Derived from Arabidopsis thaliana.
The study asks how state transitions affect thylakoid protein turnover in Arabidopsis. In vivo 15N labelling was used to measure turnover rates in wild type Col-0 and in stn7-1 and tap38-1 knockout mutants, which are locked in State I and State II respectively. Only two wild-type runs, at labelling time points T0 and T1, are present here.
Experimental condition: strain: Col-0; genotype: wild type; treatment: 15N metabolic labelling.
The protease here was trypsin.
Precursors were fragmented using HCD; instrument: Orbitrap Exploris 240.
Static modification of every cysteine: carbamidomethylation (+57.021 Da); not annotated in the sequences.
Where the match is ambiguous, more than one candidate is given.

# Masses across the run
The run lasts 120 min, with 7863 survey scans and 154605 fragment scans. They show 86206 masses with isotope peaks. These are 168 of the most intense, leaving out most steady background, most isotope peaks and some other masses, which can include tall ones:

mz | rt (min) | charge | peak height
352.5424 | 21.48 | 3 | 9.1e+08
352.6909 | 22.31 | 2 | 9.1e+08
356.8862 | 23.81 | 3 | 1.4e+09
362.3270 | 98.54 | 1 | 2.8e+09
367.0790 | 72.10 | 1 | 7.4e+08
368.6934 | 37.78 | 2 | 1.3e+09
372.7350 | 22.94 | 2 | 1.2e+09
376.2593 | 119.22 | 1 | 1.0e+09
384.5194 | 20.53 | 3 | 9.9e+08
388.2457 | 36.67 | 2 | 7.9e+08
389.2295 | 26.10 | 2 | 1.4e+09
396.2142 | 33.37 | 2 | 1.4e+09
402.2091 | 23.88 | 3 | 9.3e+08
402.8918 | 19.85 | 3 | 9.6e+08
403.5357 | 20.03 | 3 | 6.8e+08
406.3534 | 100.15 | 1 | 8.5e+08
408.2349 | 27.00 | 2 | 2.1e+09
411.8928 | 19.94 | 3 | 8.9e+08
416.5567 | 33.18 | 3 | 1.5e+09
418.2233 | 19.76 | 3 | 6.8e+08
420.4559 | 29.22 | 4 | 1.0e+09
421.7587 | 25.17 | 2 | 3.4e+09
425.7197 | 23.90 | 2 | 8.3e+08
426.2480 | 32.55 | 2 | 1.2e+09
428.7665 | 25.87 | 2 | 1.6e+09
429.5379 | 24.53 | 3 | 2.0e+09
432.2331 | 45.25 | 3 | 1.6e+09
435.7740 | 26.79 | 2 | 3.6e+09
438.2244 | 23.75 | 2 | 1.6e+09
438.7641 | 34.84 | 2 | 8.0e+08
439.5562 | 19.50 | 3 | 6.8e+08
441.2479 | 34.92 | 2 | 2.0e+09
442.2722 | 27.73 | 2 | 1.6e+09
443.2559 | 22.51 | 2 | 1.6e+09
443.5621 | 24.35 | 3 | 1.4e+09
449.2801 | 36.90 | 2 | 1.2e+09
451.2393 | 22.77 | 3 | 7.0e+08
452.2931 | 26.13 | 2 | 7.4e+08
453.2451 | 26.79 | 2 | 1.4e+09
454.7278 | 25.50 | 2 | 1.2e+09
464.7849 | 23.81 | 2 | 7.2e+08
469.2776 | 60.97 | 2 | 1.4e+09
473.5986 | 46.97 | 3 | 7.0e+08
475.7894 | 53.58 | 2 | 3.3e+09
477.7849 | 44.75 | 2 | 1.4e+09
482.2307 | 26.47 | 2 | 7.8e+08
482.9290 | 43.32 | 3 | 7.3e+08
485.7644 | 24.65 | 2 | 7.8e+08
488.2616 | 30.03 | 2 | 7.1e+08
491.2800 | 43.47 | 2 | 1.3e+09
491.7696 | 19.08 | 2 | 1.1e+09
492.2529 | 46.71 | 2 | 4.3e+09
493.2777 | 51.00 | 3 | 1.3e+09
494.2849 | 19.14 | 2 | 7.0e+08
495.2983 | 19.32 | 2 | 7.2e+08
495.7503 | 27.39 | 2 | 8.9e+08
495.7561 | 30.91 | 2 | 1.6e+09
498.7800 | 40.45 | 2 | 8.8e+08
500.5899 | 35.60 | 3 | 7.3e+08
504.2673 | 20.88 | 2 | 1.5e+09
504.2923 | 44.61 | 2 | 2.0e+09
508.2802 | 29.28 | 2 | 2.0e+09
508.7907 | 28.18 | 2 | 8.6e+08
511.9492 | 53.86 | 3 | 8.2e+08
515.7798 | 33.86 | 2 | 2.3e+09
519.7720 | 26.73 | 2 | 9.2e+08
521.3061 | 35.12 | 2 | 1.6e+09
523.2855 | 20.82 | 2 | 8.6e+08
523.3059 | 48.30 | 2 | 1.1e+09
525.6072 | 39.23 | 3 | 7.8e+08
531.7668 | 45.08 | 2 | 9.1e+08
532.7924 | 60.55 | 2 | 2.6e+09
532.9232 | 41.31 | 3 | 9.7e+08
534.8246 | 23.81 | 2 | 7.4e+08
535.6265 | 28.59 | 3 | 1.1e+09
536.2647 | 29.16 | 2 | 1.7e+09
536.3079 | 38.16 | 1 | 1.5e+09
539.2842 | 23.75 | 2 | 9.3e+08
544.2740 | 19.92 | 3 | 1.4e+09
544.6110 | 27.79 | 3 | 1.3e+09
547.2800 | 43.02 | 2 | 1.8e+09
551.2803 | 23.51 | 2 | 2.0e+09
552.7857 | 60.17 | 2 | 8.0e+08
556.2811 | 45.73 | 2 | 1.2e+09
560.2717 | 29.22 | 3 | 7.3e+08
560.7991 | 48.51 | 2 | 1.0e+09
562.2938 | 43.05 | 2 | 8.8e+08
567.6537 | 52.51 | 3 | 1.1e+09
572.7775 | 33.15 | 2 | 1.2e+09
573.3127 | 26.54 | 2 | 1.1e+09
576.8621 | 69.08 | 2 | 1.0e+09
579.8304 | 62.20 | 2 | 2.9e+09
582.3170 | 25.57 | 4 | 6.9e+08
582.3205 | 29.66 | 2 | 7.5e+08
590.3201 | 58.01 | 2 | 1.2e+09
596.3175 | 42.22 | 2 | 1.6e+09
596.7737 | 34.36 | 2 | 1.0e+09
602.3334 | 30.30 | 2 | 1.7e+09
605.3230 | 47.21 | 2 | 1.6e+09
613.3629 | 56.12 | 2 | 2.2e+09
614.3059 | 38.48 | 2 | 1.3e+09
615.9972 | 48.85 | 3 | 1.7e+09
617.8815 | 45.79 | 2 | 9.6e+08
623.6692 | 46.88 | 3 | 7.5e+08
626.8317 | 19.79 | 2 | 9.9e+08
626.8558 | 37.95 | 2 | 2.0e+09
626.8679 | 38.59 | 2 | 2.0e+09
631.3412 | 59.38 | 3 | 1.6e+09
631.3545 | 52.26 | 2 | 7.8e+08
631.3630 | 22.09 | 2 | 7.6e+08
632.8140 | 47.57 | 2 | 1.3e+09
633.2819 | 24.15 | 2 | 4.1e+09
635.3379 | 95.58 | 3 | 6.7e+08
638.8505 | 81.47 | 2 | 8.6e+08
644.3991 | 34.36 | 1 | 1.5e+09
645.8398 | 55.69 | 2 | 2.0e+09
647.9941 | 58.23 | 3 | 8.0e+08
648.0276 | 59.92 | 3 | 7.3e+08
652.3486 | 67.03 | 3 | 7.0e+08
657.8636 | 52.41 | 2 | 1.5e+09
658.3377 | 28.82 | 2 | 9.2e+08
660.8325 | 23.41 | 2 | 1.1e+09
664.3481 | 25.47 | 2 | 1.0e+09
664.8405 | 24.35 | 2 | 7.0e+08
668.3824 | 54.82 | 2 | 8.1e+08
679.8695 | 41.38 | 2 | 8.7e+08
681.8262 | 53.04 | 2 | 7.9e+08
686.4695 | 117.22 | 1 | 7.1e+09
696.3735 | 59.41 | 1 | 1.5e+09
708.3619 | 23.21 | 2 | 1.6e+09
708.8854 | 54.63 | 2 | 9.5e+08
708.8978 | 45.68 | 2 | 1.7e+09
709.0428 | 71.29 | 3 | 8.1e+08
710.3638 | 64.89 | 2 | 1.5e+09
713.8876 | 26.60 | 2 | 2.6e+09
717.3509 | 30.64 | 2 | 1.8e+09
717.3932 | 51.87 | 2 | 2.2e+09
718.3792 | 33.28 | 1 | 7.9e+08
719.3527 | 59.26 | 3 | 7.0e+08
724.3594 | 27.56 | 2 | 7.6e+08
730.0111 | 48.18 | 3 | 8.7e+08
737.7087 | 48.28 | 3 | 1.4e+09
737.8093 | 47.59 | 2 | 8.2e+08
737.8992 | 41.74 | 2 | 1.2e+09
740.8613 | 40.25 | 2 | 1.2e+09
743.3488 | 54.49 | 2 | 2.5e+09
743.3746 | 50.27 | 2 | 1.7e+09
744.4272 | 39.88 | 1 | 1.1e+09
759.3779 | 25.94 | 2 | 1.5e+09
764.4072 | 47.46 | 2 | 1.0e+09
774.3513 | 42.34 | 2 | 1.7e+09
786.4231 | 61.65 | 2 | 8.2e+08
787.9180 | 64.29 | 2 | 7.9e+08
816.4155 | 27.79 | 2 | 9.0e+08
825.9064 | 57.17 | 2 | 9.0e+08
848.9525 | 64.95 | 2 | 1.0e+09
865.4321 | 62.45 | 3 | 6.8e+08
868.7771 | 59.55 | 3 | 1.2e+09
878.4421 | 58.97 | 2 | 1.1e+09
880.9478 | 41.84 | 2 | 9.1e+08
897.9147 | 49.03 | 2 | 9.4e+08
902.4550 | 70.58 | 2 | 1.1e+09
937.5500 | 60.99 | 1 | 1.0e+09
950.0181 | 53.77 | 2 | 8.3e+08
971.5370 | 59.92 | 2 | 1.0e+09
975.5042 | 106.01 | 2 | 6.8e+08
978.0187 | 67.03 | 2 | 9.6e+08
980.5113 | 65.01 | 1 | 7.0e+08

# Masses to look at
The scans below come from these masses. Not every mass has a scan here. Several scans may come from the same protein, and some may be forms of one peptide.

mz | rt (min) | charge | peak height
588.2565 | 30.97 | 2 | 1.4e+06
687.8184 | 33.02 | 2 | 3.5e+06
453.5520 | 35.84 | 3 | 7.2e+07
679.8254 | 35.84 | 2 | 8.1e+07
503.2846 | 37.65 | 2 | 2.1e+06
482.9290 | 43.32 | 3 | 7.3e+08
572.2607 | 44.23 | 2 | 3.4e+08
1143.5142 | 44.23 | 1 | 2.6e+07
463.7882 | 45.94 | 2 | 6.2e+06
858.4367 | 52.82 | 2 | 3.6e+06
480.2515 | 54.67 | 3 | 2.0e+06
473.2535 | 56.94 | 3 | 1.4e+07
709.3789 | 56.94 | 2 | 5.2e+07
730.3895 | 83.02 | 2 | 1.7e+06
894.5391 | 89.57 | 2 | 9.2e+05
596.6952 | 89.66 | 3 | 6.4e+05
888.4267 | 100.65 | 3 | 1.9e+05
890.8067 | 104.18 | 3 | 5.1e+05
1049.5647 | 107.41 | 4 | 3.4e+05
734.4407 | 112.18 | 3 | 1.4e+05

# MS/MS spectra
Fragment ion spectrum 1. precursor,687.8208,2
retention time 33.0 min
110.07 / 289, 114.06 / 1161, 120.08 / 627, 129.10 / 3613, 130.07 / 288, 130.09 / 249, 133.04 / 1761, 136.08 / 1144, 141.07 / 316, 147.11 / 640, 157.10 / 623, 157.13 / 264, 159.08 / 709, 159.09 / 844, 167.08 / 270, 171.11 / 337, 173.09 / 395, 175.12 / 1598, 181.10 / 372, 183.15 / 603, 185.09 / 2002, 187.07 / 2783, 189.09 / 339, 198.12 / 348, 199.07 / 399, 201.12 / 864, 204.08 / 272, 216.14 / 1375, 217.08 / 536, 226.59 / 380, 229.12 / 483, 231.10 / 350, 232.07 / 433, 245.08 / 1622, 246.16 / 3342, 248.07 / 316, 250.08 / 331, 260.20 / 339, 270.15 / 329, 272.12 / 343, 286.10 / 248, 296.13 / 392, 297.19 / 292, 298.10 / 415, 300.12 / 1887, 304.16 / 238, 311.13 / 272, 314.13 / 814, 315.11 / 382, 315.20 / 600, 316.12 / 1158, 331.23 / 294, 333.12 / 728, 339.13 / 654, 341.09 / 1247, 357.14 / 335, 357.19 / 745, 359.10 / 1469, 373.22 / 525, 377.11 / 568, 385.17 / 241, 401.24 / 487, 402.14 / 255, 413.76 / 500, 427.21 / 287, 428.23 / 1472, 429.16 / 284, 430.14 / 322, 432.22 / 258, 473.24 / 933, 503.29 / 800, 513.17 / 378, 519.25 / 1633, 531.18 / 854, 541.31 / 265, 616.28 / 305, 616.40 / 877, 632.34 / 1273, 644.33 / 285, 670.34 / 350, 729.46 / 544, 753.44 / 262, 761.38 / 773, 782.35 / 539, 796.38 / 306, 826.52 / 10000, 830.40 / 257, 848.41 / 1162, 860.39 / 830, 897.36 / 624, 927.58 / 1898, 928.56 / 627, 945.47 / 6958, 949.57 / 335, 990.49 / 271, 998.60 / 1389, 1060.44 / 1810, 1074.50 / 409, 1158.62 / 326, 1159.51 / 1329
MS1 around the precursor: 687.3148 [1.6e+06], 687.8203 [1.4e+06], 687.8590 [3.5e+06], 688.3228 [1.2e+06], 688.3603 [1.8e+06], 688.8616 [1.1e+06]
Best candidate: SKVYDW(+15.99)FEER, 40%
Protein: Cytochrome b6 (petB, P56773), if the peptide is right
Peak annotations:
120.08	immonium F
136.08	immonium Y
159.09	immonium W
175.12	y1+
198.12	b2-H2O+
216.14	b2+
297.19	b3-H2O+
304.16	y2+
315.20	b3+
782.35	y5+
897.36	y6+
1060.44	y7+
1159.51	y8+

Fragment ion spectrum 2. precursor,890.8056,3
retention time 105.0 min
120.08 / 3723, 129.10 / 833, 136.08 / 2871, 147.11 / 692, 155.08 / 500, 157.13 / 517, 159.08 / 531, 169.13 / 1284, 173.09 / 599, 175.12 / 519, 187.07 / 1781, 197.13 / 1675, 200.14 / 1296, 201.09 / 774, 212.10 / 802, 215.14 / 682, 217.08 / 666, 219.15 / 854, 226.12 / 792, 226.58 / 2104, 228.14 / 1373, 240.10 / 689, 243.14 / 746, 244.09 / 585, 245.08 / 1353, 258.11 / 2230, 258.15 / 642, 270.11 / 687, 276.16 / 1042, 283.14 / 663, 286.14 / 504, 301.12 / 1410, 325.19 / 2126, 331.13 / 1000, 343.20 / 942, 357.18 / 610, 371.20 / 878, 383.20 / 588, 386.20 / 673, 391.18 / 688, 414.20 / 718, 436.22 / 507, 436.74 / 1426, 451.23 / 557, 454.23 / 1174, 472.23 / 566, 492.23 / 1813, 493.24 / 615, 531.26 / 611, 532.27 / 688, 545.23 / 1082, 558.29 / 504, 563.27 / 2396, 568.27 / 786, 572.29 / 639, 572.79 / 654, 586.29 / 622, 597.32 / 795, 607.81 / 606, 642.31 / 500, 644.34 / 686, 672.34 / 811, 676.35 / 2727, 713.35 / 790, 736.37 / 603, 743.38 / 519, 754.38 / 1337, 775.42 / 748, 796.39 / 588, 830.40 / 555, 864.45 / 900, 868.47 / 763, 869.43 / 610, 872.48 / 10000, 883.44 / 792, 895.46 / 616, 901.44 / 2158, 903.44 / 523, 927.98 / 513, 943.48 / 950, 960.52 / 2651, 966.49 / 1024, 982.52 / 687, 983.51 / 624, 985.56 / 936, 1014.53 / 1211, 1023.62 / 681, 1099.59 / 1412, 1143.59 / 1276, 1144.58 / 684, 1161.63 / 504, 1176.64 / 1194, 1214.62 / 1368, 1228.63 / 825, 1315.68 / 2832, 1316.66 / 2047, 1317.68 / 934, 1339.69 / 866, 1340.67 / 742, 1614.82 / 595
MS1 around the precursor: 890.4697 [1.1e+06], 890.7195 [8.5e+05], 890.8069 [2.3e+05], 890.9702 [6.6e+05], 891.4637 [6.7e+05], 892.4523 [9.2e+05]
Best candidate: unassigned

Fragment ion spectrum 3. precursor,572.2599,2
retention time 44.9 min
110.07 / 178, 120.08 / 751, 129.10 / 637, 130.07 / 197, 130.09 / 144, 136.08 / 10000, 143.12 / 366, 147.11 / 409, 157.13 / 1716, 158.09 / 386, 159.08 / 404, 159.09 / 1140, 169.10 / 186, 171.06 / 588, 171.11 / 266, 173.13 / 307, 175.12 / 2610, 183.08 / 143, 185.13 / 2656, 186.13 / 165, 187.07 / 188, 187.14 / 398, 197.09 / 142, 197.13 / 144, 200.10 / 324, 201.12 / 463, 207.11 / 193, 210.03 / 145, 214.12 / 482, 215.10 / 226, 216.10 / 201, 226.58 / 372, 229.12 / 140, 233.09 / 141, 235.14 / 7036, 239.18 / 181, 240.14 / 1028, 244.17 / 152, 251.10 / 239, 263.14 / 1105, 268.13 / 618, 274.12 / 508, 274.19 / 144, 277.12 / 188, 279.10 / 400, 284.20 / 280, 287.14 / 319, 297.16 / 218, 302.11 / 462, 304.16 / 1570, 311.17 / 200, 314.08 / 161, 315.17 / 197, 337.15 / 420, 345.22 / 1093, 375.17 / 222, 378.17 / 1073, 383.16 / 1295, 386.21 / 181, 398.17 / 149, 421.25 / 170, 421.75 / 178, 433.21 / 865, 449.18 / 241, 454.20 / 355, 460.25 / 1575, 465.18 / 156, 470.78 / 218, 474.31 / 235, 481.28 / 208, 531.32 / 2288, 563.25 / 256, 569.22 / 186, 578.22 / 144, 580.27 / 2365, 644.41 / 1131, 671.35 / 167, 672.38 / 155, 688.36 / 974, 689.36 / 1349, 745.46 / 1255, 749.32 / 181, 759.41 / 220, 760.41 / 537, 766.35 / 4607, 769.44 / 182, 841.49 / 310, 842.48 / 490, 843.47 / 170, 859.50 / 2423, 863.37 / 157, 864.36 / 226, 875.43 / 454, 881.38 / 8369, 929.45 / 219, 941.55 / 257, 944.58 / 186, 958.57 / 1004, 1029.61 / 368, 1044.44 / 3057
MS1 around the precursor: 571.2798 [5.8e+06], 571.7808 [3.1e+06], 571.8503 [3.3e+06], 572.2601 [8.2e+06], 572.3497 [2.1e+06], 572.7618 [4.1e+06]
Best candidate: VYDWFEER, 99%
Protein: Cytochrome b6 (petB, P56773)
Peak annotations:
120.08	immonium F
136.08	immonium Y
158.09	y1-NH3+
159.09	immonium W
175.12	y1+
235.14	a2+
251.10	internal YD-CO
263.14	b2+
277.12	internal FE
279.10	internal YD
287.14	y2-NH3+
304.16	y2+
375.17	y5-NH3++
378.17	b3+
433.21	y3+
449.18	internal DWF
465.18	internal YDW
563.25	parent-H2O++
580.27	y4+
749.32	y5-NH3+
766.35	y5+
863.37	y6-H2O+
864.36	y6-NH3+
881.38	y6+
1044.44	y7+
Likely also present: LAVNTIGSLVR, 2+, precursor 571.85. Ions: b2+ 185.13, y2+ 274.19, b3+ 284.20, y4+ 474.31, y5+ 531.32, y6+ 644.41, y7+ 745.46, y8+ 859.50, y9+ 958.57, y10+ 1029.61

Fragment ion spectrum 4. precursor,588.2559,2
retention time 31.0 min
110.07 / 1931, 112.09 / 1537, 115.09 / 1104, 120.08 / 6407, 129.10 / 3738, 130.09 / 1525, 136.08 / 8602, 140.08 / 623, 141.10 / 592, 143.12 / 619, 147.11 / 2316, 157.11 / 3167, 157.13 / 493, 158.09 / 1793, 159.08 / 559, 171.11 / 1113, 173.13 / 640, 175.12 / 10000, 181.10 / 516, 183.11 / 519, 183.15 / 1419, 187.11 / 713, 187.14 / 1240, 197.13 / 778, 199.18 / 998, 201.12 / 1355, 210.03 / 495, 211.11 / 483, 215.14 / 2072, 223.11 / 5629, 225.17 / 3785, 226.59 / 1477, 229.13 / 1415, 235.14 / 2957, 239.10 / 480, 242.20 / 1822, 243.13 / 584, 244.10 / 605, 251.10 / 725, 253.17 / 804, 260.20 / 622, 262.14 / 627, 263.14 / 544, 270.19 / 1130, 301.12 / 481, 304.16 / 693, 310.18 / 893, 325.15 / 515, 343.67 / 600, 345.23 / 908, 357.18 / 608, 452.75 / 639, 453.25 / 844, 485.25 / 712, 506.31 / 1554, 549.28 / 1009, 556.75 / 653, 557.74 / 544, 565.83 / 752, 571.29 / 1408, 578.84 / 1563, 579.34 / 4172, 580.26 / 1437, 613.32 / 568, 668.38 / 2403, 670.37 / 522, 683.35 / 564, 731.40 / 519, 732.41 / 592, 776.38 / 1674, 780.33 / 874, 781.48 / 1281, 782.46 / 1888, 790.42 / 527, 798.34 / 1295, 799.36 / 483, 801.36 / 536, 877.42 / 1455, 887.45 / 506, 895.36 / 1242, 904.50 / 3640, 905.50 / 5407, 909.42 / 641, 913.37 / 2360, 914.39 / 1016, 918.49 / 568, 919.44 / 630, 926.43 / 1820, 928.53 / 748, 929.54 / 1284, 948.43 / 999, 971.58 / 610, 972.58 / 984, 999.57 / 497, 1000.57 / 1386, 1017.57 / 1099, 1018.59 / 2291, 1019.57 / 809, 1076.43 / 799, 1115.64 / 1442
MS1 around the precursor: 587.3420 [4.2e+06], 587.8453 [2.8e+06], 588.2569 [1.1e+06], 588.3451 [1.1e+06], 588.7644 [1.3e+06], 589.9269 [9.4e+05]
Compared with scan 3, this peptide measures about 31.99 Da heavier. The peaks in common include scan 3's b2+, y1+ and y2+. Moved by the same mass: scan 3's y5+ to 798.34, y6+ to 913.37, y7+ to 1076.43.
Best candidate: VYDW(+31.99)FEER, 90%
Protein: Cytochrome b6 (petB, P56773)
Peak annotations:
112.09	immonium R-NH3
120.08	immonium F
136.08	immonium Y
157.11	y1-H2O+
158.09	y1-NH3+
175.12	y1+
235.14	a2+
263.14	b2+
304.16	y2+
780.33	y5-H2O+
798.34	y5+
895.36	y6-H2O+
913.37	y6+
1076.43	y7+

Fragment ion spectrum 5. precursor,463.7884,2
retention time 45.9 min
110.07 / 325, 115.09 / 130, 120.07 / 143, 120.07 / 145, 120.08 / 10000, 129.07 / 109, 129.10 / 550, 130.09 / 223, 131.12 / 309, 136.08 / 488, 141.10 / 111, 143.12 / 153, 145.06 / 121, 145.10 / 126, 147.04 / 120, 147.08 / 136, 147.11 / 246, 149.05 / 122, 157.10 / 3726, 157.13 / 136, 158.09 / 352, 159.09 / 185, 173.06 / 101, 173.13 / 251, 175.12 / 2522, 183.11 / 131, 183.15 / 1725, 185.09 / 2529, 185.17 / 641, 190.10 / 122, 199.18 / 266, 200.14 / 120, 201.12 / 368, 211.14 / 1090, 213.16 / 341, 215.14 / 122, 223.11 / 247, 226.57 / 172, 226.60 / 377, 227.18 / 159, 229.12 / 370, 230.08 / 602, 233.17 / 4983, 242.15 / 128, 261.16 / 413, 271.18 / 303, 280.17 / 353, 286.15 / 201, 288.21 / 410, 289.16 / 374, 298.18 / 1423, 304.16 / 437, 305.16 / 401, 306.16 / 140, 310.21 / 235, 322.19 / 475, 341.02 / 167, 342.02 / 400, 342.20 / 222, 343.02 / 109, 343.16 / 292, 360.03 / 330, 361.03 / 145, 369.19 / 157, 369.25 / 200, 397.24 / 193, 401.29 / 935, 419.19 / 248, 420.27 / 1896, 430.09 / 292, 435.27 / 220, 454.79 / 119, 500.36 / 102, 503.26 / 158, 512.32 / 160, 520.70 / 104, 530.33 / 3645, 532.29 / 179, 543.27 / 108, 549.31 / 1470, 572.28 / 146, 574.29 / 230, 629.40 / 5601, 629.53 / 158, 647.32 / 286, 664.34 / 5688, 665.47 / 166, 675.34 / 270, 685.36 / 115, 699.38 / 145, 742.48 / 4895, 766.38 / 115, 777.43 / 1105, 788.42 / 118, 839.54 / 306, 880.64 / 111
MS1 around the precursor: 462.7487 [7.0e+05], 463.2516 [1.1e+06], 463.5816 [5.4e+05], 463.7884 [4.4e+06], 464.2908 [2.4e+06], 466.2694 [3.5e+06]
Best candidate: SPLVELLR, 99%
Protein: Cytochrome b6 (petB, P56773)
Peak annotations:
157.10	a2+
158.09	y1-NH3+
175.12	y1+
183.15	internal PL-CO
185.09	b2+
185.17	internal LV-CO
199.18	internal LL-CO
201.12	internal VE-CO
211.14	internal PL
213.16	internal LV
227.18	internal LL
229.12	internal VE
271.18	y2-NH3+
280.17	b3-H2O+
288.21	y2+
298.18	b3+
310.21	internal PLV
342.20	internal LVE
369.25	a4+
397.24	b4+
401.29	y3+
420.27	y7++
454.79	parent-H2O++
512.32	y4-H2O+
530.33	y4+
629.40	y5+
742.48	y6+
839.54	y7+

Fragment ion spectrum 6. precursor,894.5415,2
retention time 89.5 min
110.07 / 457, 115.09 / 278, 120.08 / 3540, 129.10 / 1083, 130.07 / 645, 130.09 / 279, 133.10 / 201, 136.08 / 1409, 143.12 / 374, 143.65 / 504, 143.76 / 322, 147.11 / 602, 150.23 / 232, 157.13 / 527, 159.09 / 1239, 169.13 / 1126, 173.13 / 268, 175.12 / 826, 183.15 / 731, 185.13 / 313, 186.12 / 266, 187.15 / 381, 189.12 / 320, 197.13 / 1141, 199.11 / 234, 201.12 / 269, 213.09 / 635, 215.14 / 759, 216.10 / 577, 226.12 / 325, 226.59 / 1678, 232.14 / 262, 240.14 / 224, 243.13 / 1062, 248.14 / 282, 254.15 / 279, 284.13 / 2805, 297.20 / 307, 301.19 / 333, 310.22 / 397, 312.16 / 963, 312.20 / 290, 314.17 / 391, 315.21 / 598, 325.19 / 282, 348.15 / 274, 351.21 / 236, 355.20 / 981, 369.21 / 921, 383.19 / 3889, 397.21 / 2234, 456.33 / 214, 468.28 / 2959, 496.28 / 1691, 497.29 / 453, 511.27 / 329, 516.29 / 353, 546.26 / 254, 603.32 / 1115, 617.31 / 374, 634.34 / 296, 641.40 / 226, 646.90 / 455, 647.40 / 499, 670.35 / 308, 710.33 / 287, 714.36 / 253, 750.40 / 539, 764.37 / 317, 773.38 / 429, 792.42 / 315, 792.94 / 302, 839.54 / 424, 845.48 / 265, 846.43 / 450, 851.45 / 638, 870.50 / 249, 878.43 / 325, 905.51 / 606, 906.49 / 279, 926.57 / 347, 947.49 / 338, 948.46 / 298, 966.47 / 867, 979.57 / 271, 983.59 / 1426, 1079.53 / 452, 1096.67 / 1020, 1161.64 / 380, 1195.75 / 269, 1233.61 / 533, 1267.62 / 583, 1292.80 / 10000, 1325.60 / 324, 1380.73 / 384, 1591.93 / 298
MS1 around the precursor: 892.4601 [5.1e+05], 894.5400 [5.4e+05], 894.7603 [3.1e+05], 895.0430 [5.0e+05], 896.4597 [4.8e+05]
Best candidate: VPDAIPVIGSPLVELLR, 99%
Protein: Cytochrome b6 (petB, P56773)
Peak annotations:
169.13	a2+
175.12	y1+
197.13	b2+
284.13	internal PDA
310.22	internal IPV
312.16	b3+
355.20	a4+
383.19	b4+
397.21	internal PDAI
468.28	a5+
496.28	b5+
646.90	y12++
647.40	y12++ 13C
839.54	y7+
926.57	y8+
983.59	y9+
1096.67	y10+
1195.75	y11+
1292.80	y12+

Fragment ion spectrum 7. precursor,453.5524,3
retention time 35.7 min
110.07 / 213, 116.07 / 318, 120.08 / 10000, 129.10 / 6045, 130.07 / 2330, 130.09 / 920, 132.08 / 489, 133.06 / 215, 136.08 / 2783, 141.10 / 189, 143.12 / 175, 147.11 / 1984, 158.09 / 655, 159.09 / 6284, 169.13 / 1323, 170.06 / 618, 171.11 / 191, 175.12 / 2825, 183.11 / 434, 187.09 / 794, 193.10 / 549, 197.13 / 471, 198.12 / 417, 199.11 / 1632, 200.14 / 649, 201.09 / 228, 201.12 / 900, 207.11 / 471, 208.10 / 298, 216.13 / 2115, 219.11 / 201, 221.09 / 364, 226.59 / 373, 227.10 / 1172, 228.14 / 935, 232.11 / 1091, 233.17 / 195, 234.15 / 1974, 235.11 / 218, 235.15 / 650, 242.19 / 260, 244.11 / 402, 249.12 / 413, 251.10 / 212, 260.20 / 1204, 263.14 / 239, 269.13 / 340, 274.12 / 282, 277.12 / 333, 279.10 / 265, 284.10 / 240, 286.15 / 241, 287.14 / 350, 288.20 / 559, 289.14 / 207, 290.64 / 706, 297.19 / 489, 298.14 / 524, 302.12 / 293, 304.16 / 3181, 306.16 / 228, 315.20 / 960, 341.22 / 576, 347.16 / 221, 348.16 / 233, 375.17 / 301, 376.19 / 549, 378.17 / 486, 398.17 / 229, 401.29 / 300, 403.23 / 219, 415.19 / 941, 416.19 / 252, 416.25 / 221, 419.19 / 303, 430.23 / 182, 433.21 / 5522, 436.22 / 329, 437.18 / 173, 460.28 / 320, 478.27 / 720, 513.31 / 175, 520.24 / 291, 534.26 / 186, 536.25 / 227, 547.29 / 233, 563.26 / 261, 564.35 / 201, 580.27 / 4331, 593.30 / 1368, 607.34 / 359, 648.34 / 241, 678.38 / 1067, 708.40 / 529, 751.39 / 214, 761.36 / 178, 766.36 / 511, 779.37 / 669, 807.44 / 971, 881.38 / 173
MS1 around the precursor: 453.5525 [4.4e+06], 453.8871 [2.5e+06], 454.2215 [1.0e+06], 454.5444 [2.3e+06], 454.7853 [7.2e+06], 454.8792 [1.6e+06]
Compared with scan 3, this peptide measures about 215.13 Da heavier. Recurring here: that scan's y1+, y2+, y3+, y4+, y5+ and y6+. Shifted by that mass: scan 3's b2+ to 478.27 (b4+ here), b3+ to 593.30 (b5+ here).
Best candidate: SKVYDWFEER, 99%
Protein: Cytochrome b6 (petB, P56773)
Peak annotations:
120.08	immonium F
136.08	immonium Y
158.09	y1-NH3+
159.09	immonium W
175.12	y1+
198.12	b2-H2O+
199.11	b2-NH3+
208.10	y3-H2O++
216.13	b2+
235.15	internal VY-CO
249.12	internal FE-CO
251.10	internal YD-CO
263.14	internal VY
274.12	internal DW-CO
277.12	internal FE
279.10	internal YD
286.15	y2-H2O+
287.14	y2-NH3+
290.64	y4++
297.19	b3-H2O+
302.12	internal DW
304.16	y2+
315.20	b3+
375.17	y5-NH3++
378.17	internal VYD
415.19	y3-H2O+
433.21	y3+
478.27	b4+
563.26	y8-H2O++
580.27	y4+
593.30	b5+
761.36	b6-H2O+
766.36	y5+
779.37	b6+
881.38	y6+

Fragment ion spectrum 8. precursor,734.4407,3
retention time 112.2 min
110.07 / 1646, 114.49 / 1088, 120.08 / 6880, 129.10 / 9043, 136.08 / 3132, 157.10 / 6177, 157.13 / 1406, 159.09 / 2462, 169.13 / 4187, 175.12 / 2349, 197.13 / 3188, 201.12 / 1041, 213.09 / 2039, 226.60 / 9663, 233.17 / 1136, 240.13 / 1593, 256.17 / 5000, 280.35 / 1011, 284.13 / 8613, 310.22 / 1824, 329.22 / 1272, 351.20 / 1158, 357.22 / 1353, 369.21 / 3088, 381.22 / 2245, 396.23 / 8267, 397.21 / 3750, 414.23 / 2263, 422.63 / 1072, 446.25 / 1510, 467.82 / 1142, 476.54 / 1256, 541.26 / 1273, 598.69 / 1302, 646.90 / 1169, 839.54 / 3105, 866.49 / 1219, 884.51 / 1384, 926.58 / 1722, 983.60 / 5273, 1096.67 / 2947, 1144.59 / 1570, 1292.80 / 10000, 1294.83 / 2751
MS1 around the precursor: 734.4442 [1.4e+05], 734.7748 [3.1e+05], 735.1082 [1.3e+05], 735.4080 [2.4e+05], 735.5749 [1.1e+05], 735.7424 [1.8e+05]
Against scan 6, the neutral mass is about 413.23 Da heavier. Shared peaks include that scan's y1+, y7+, y8+, y9+, y10+, y12+ and y12++.
Best candidate: (+43.01)-IVTGVPDAIPVIGSPLVELLR, 90%
Protein: Cytochrome b6 (petB, P56773)
Peak annotations:
129.10	a1+
157.10	b1+
169.13	internal VP-CO
175.12	y1+
197.13	internal VP
201.12	internal VT
213.09	internal PD
256.17	b2+
284.13	internal PDA
310.22	internal IPV
329.22	a3+
357.22	b3+
396.23	b4-H2O+
414.23	b4+
646.90	y12++
839.54	y7+
926.58	y8+
983.60	y9+
1096.67	y10+
1292.80	y12+

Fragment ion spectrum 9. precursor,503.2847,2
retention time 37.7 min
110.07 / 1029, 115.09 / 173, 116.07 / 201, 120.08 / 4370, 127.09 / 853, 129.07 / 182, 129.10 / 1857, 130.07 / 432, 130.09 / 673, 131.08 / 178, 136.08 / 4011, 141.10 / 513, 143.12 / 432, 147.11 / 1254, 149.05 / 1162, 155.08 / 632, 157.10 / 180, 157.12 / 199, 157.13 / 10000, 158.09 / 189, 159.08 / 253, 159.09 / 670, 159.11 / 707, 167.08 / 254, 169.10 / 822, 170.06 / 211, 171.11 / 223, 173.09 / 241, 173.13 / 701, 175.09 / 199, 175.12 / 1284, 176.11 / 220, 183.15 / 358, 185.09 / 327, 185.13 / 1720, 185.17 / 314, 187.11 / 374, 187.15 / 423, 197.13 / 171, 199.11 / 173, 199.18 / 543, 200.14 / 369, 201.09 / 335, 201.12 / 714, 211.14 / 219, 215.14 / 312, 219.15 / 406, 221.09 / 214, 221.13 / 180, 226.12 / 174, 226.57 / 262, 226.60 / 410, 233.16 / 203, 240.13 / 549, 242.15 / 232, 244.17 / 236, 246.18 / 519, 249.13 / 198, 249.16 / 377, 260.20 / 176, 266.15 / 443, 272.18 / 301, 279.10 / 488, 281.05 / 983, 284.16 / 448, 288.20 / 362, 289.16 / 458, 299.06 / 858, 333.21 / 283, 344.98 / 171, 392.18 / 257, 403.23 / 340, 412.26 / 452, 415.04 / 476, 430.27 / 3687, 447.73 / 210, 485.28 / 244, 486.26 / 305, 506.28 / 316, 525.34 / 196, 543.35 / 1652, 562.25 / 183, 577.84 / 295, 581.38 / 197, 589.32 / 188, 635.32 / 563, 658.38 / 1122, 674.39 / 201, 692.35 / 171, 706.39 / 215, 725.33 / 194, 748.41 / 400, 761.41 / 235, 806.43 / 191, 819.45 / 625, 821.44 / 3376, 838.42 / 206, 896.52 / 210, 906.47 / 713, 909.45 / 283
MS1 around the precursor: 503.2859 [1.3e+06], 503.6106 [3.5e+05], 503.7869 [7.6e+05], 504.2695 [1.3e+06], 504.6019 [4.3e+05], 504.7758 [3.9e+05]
Best candidate: AIYDIPSVK, 99%
Protein: 26S proteasome non-ATPase regulatory subunit 12 homolog A (RPN5A, Q9FIB6) (or a close relative)
Peak annotations:
129.10	y1-H2O+
130.09	y1-NH3+
136.08	immonium Y
147.11	y1+
157.10	internal PS-CO
157.13	a2+
159.11	internal SV-CO
167.08	internal PS-H2O
169.10	internal SV-H2O
183.15	internal IP-CO
185.09	internal PS
185.13	b2+
187.11	internal SV
211.14	internal IP
246.18	y2+
266.15	internal PSV-H2O
272.18	y5++
279.10	internal YD
284.16	internal PSV
333.21	y3+
392.18	internal IYD
412.26	y4-H2O+
430.27	y4+
525.34	y5-H2O+
543.35	y5+
658.38	y6+
821.44	y7+

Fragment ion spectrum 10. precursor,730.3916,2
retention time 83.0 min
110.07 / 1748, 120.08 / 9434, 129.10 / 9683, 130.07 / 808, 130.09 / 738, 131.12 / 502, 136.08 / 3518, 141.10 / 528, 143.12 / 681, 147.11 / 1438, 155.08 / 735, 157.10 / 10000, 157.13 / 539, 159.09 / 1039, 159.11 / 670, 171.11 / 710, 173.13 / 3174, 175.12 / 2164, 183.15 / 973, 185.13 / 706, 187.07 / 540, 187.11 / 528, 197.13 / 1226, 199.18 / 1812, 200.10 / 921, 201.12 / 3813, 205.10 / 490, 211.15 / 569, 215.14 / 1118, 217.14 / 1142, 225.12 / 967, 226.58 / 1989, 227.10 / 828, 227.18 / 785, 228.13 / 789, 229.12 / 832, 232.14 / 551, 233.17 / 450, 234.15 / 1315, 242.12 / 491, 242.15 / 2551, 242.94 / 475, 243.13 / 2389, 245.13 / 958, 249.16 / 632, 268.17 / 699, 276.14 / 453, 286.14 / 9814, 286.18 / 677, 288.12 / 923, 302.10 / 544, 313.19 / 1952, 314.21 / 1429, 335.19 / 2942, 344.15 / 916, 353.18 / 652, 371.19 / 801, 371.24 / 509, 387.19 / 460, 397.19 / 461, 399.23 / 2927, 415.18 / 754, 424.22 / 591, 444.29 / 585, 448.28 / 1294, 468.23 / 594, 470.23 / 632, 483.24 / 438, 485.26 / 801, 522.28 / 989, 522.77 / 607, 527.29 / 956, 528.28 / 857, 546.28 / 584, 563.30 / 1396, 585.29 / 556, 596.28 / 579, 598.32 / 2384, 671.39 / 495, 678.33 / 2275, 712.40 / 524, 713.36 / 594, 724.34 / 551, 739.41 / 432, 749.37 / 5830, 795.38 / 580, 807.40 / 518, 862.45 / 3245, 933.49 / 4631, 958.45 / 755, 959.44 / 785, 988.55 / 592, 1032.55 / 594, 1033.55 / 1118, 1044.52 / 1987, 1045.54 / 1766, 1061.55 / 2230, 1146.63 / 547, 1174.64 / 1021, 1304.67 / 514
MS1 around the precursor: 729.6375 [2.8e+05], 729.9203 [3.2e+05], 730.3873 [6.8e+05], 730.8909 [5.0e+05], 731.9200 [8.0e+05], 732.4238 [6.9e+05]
Best candidate: (+43.01)-LEIQAIADDITSK, 90%
Protein: Cytochrome b6 (petB, P56773)
Peak annotations:
129.10	a1+
130.09	y1-NH3+
147.11	y1+
157.10	b1+
157.13	internal AI-CO
185.13	internal AI
187.07	internal AD
197.13	internal IT-H2O
200.10	internal QA
201.12	internal DI-CO
215.14	internal IT
225.12	internal EI-H2O
229.12	internal DI
234.15	y2+
242.15	internal IQ
243.13	internal EI
286.14	b2+
302.10	internal ADD
313.19	internal IQA
335.19	y3+
344.15	internal DDI
399.23	b3+
415.18	internal IADD
448.28	y4+
522.28	y10-H2O++
522.77	y10-NH3++
527.29	b4+
546.28	y5-NH3+
563.30	y5+
598.32	b5+
678.33	y6+
749.37	y7+
862.45	y8+
933.49	y9+
1044.52	y10-NH3+
1061.55	y10+
1174.64	y11+

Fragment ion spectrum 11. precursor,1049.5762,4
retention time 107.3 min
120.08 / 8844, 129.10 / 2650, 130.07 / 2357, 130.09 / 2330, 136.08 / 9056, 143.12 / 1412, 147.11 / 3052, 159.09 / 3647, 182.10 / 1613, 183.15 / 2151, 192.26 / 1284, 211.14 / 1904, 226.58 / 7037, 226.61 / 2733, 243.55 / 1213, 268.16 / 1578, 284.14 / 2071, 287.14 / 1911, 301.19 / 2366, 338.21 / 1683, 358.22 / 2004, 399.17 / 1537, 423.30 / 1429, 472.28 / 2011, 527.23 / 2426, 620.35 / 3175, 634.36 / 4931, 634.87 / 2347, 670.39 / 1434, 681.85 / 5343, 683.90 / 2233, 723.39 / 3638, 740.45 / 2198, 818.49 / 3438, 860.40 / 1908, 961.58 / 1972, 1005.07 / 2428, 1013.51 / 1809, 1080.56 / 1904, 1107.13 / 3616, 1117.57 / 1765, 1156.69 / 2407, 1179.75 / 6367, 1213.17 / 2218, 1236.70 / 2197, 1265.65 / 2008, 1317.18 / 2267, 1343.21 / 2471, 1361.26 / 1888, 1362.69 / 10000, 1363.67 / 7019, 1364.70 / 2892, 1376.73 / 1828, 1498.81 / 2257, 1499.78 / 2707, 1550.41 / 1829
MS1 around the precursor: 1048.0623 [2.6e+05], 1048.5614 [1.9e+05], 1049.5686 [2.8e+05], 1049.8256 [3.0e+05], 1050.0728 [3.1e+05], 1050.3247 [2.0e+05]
Best candidate: KPRELTWVTGVVLGVLTASFGVTGYSLPWDQIGYWAVK isolated at M+1, 60%
Protein: Cytochrome b6 (petB, P56773), if the peptide is right
Peak annotations:
120.08	immonium F
129.10	y1-H2O+
130.09	y1-NH3+
136.08	immonium Y
147.11	y1+
159.09	immonium W
527.23	internal PWDQ
634.36	b11++
681.85	y11++
683.90	b12++
723.39	y6+
740.45	b13++
818.49	b15++
1265.65	y10+
1362.69	y11+

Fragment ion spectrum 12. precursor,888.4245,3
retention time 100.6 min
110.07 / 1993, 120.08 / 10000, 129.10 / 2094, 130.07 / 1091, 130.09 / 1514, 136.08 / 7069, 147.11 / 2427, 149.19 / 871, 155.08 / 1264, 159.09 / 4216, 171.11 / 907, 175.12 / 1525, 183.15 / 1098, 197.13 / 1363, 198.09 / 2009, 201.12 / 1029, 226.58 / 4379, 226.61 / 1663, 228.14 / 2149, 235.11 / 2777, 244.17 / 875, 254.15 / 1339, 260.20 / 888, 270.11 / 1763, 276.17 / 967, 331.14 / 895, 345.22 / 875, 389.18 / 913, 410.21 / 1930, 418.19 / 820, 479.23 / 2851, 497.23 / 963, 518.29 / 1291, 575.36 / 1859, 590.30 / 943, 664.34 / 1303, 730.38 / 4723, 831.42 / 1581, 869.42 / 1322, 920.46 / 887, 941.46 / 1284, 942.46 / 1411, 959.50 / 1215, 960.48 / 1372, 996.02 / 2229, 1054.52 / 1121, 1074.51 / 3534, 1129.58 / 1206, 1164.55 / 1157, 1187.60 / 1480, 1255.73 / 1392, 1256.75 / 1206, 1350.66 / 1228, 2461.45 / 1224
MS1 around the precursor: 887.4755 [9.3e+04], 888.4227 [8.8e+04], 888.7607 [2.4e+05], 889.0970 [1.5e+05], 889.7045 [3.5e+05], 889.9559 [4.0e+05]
Best candidate: (-17.03)-QAVQSMVQQAMQYIDQTPDIETR, 99%
Protein: 26S proteasome non-ATPase regulatory subunit 12 homolog A (RPN5A, Q9FIB6)
Peak annotations:
136.08	immonium Y
155.08	a2+
175.12	y1+
254.15	a3+
276.17	y2+
331.14	internal QAM
410.21	b4+
479.23	b5-H2O+
497.23	b5+
518.29	y4+
730.38	y6+
831.42	y7+
941.46	y8-H2O+
942.46	y8-NH3+
959.50	y8+
1054.52	b10+
1074.51	y9+
1187.60	y10+
1350.66	y11+

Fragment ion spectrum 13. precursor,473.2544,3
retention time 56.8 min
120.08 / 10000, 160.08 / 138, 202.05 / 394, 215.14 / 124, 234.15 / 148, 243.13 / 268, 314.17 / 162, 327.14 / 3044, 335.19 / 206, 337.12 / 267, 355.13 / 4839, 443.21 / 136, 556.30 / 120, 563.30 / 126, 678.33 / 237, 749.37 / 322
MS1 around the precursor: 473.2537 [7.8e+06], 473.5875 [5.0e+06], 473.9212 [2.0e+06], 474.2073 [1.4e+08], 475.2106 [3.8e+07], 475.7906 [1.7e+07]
Relative to scan 10, the neutral mass is about 42.03 Da lighter. The peaks in common include scan 10's y2+, y3+, y5+, y6+ and y7+. Moved by the same mass: scan 10's b5+ to 556.30.
Best candidate: LEIQ(+0.98)AIADDITSK, 85%
Protein: Cytochrome b6 (petB, P56773)
Peak annotations:
215.14	a2+
234.15	y2+
243.13	b2+
335.19	y3+
556.30	b5+
563.30	y5+
678.33	y6+
749.37	y7+

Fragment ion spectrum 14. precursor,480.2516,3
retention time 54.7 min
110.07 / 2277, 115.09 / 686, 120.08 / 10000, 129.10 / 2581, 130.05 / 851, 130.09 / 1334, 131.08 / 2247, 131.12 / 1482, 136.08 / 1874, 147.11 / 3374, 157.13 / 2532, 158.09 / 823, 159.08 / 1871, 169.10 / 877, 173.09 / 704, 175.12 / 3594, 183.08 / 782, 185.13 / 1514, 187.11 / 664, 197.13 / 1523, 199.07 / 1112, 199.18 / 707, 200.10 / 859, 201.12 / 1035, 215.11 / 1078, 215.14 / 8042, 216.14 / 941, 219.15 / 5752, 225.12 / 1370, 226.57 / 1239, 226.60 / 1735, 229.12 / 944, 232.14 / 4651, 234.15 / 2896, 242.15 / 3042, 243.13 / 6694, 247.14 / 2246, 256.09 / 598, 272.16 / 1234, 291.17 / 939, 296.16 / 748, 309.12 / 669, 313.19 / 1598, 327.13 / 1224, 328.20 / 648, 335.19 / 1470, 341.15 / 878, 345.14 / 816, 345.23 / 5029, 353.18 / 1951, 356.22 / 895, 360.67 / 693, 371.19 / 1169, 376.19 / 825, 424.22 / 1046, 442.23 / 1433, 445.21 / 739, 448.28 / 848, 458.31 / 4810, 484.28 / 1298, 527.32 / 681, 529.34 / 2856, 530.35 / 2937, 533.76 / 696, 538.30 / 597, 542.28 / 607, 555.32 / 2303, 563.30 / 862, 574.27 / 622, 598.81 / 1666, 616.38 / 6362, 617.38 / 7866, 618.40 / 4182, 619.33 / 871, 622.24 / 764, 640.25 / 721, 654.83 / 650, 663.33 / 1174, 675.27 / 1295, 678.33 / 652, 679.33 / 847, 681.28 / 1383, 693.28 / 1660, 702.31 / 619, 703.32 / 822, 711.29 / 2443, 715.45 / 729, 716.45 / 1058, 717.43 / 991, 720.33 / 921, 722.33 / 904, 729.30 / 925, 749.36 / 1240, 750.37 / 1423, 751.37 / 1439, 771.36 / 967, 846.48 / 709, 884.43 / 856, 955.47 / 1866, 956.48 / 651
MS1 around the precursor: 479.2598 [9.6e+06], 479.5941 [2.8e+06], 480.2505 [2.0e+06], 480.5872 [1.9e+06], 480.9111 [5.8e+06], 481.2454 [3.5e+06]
Against scan 13, the neutral mass is about 20.99 Da heavier. The peaks in common include scan 13's b2+, y2+, y3+ and y5+.
Best candidate: LEIQAIADDITSK with a sodium ion in place of a proton (+21.982 Da); the site is not settled, 90%
Protein: Cytochrome b6 (petB, P56773)
Peak annotations:
129.10	y1-H2O+
130.09	y1-NH3+
147.11	y1+
215.14	a2+
225.12	b2-H2O+
234.15	y2+
243.13	b2+
313.19	internal IQA
335.19	y3+
353.18	internal EIQ-H2O
356.22	b3+
371.19	internal EIQ
442.23	internal EIQA
448.28	y4+
484.28	b4+
527.32	a5+
533.76	y10-NH3++
542.28	y10++
555.32	b5+
563.30	y5+
598.81	y11++
654.83	y12-NH3++
663.33	y12++
771.36	y7+
884.43	y8+
955.47	y9+

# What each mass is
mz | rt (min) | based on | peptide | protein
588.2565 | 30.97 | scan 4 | VYDW(+31.99)FEER | petB
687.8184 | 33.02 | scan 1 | SKVYDW(+15.99)FEER (only a guess) | petB, if the peptide is right
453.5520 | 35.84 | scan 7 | SKVYDWFEER | petB
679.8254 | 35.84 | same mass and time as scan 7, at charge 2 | SKVYDWFEER | petB
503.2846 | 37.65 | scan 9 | AIYDIPSVK | RPN5A (or a close relative)
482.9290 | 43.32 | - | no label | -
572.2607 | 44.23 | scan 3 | VYDWFEER | petB
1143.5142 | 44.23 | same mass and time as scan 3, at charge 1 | VYDWFEER | petB
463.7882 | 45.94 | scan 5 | SPLVELLR | petB
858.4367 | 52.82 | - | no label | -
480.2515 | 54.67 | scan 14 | LEIQAIADDITSK, carrying a sodium ion in place of a proton (+21.982 Da) at an undetermined site | petB
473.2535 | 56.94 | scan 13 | LEIQ(+0.98)AIADDITSK | petB
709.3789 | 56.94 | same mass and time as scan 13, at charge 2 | LEIQ(+0.98)AIADDITSK | petB
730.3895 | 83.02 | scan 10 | (+43.01)-LEIQAIADDITSK | petB
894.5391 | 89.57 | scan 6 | VPDAIPVIGSPLVELLR | petB
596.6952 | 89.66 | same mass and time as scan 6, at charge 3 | VPDAIPVIGSPLVELLR | petB
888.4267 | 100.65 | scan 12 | (-17.03)-QAVQSMVQQAMQYIDQTPDIETR | RPN5A
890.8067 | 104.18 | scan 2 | no label | -
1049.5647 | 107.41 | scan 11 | KPRELTWVTGVVLGVLTASFGVTGYSLPWDQIGYWAVK isolated at M+1 (uncertain) | petB, if the peptide is right
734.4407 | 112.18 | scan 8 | (+43.01)-IVTGVPDAIPVIGSPLVELLR | petB

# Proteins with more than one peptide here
- Scans 3, 4, 5, 6, 7, 8, 10, 13 and 14: 6 peptides of Cytochrome b6 (petB, P56773). These scans cover residues 2-24 and 150-170 of its 215 residues. Scans 1 and 11 may belong here too.
- Scans 9 and 12: 2 peptides of 26S proteasome non-ATPase regulatory subunit 12 homolog A (RPN5A, Q9FIB6). These scans cover residues 66-88 and 239-247 of its 442 residues. 1 of the peptides could also come from a close relative.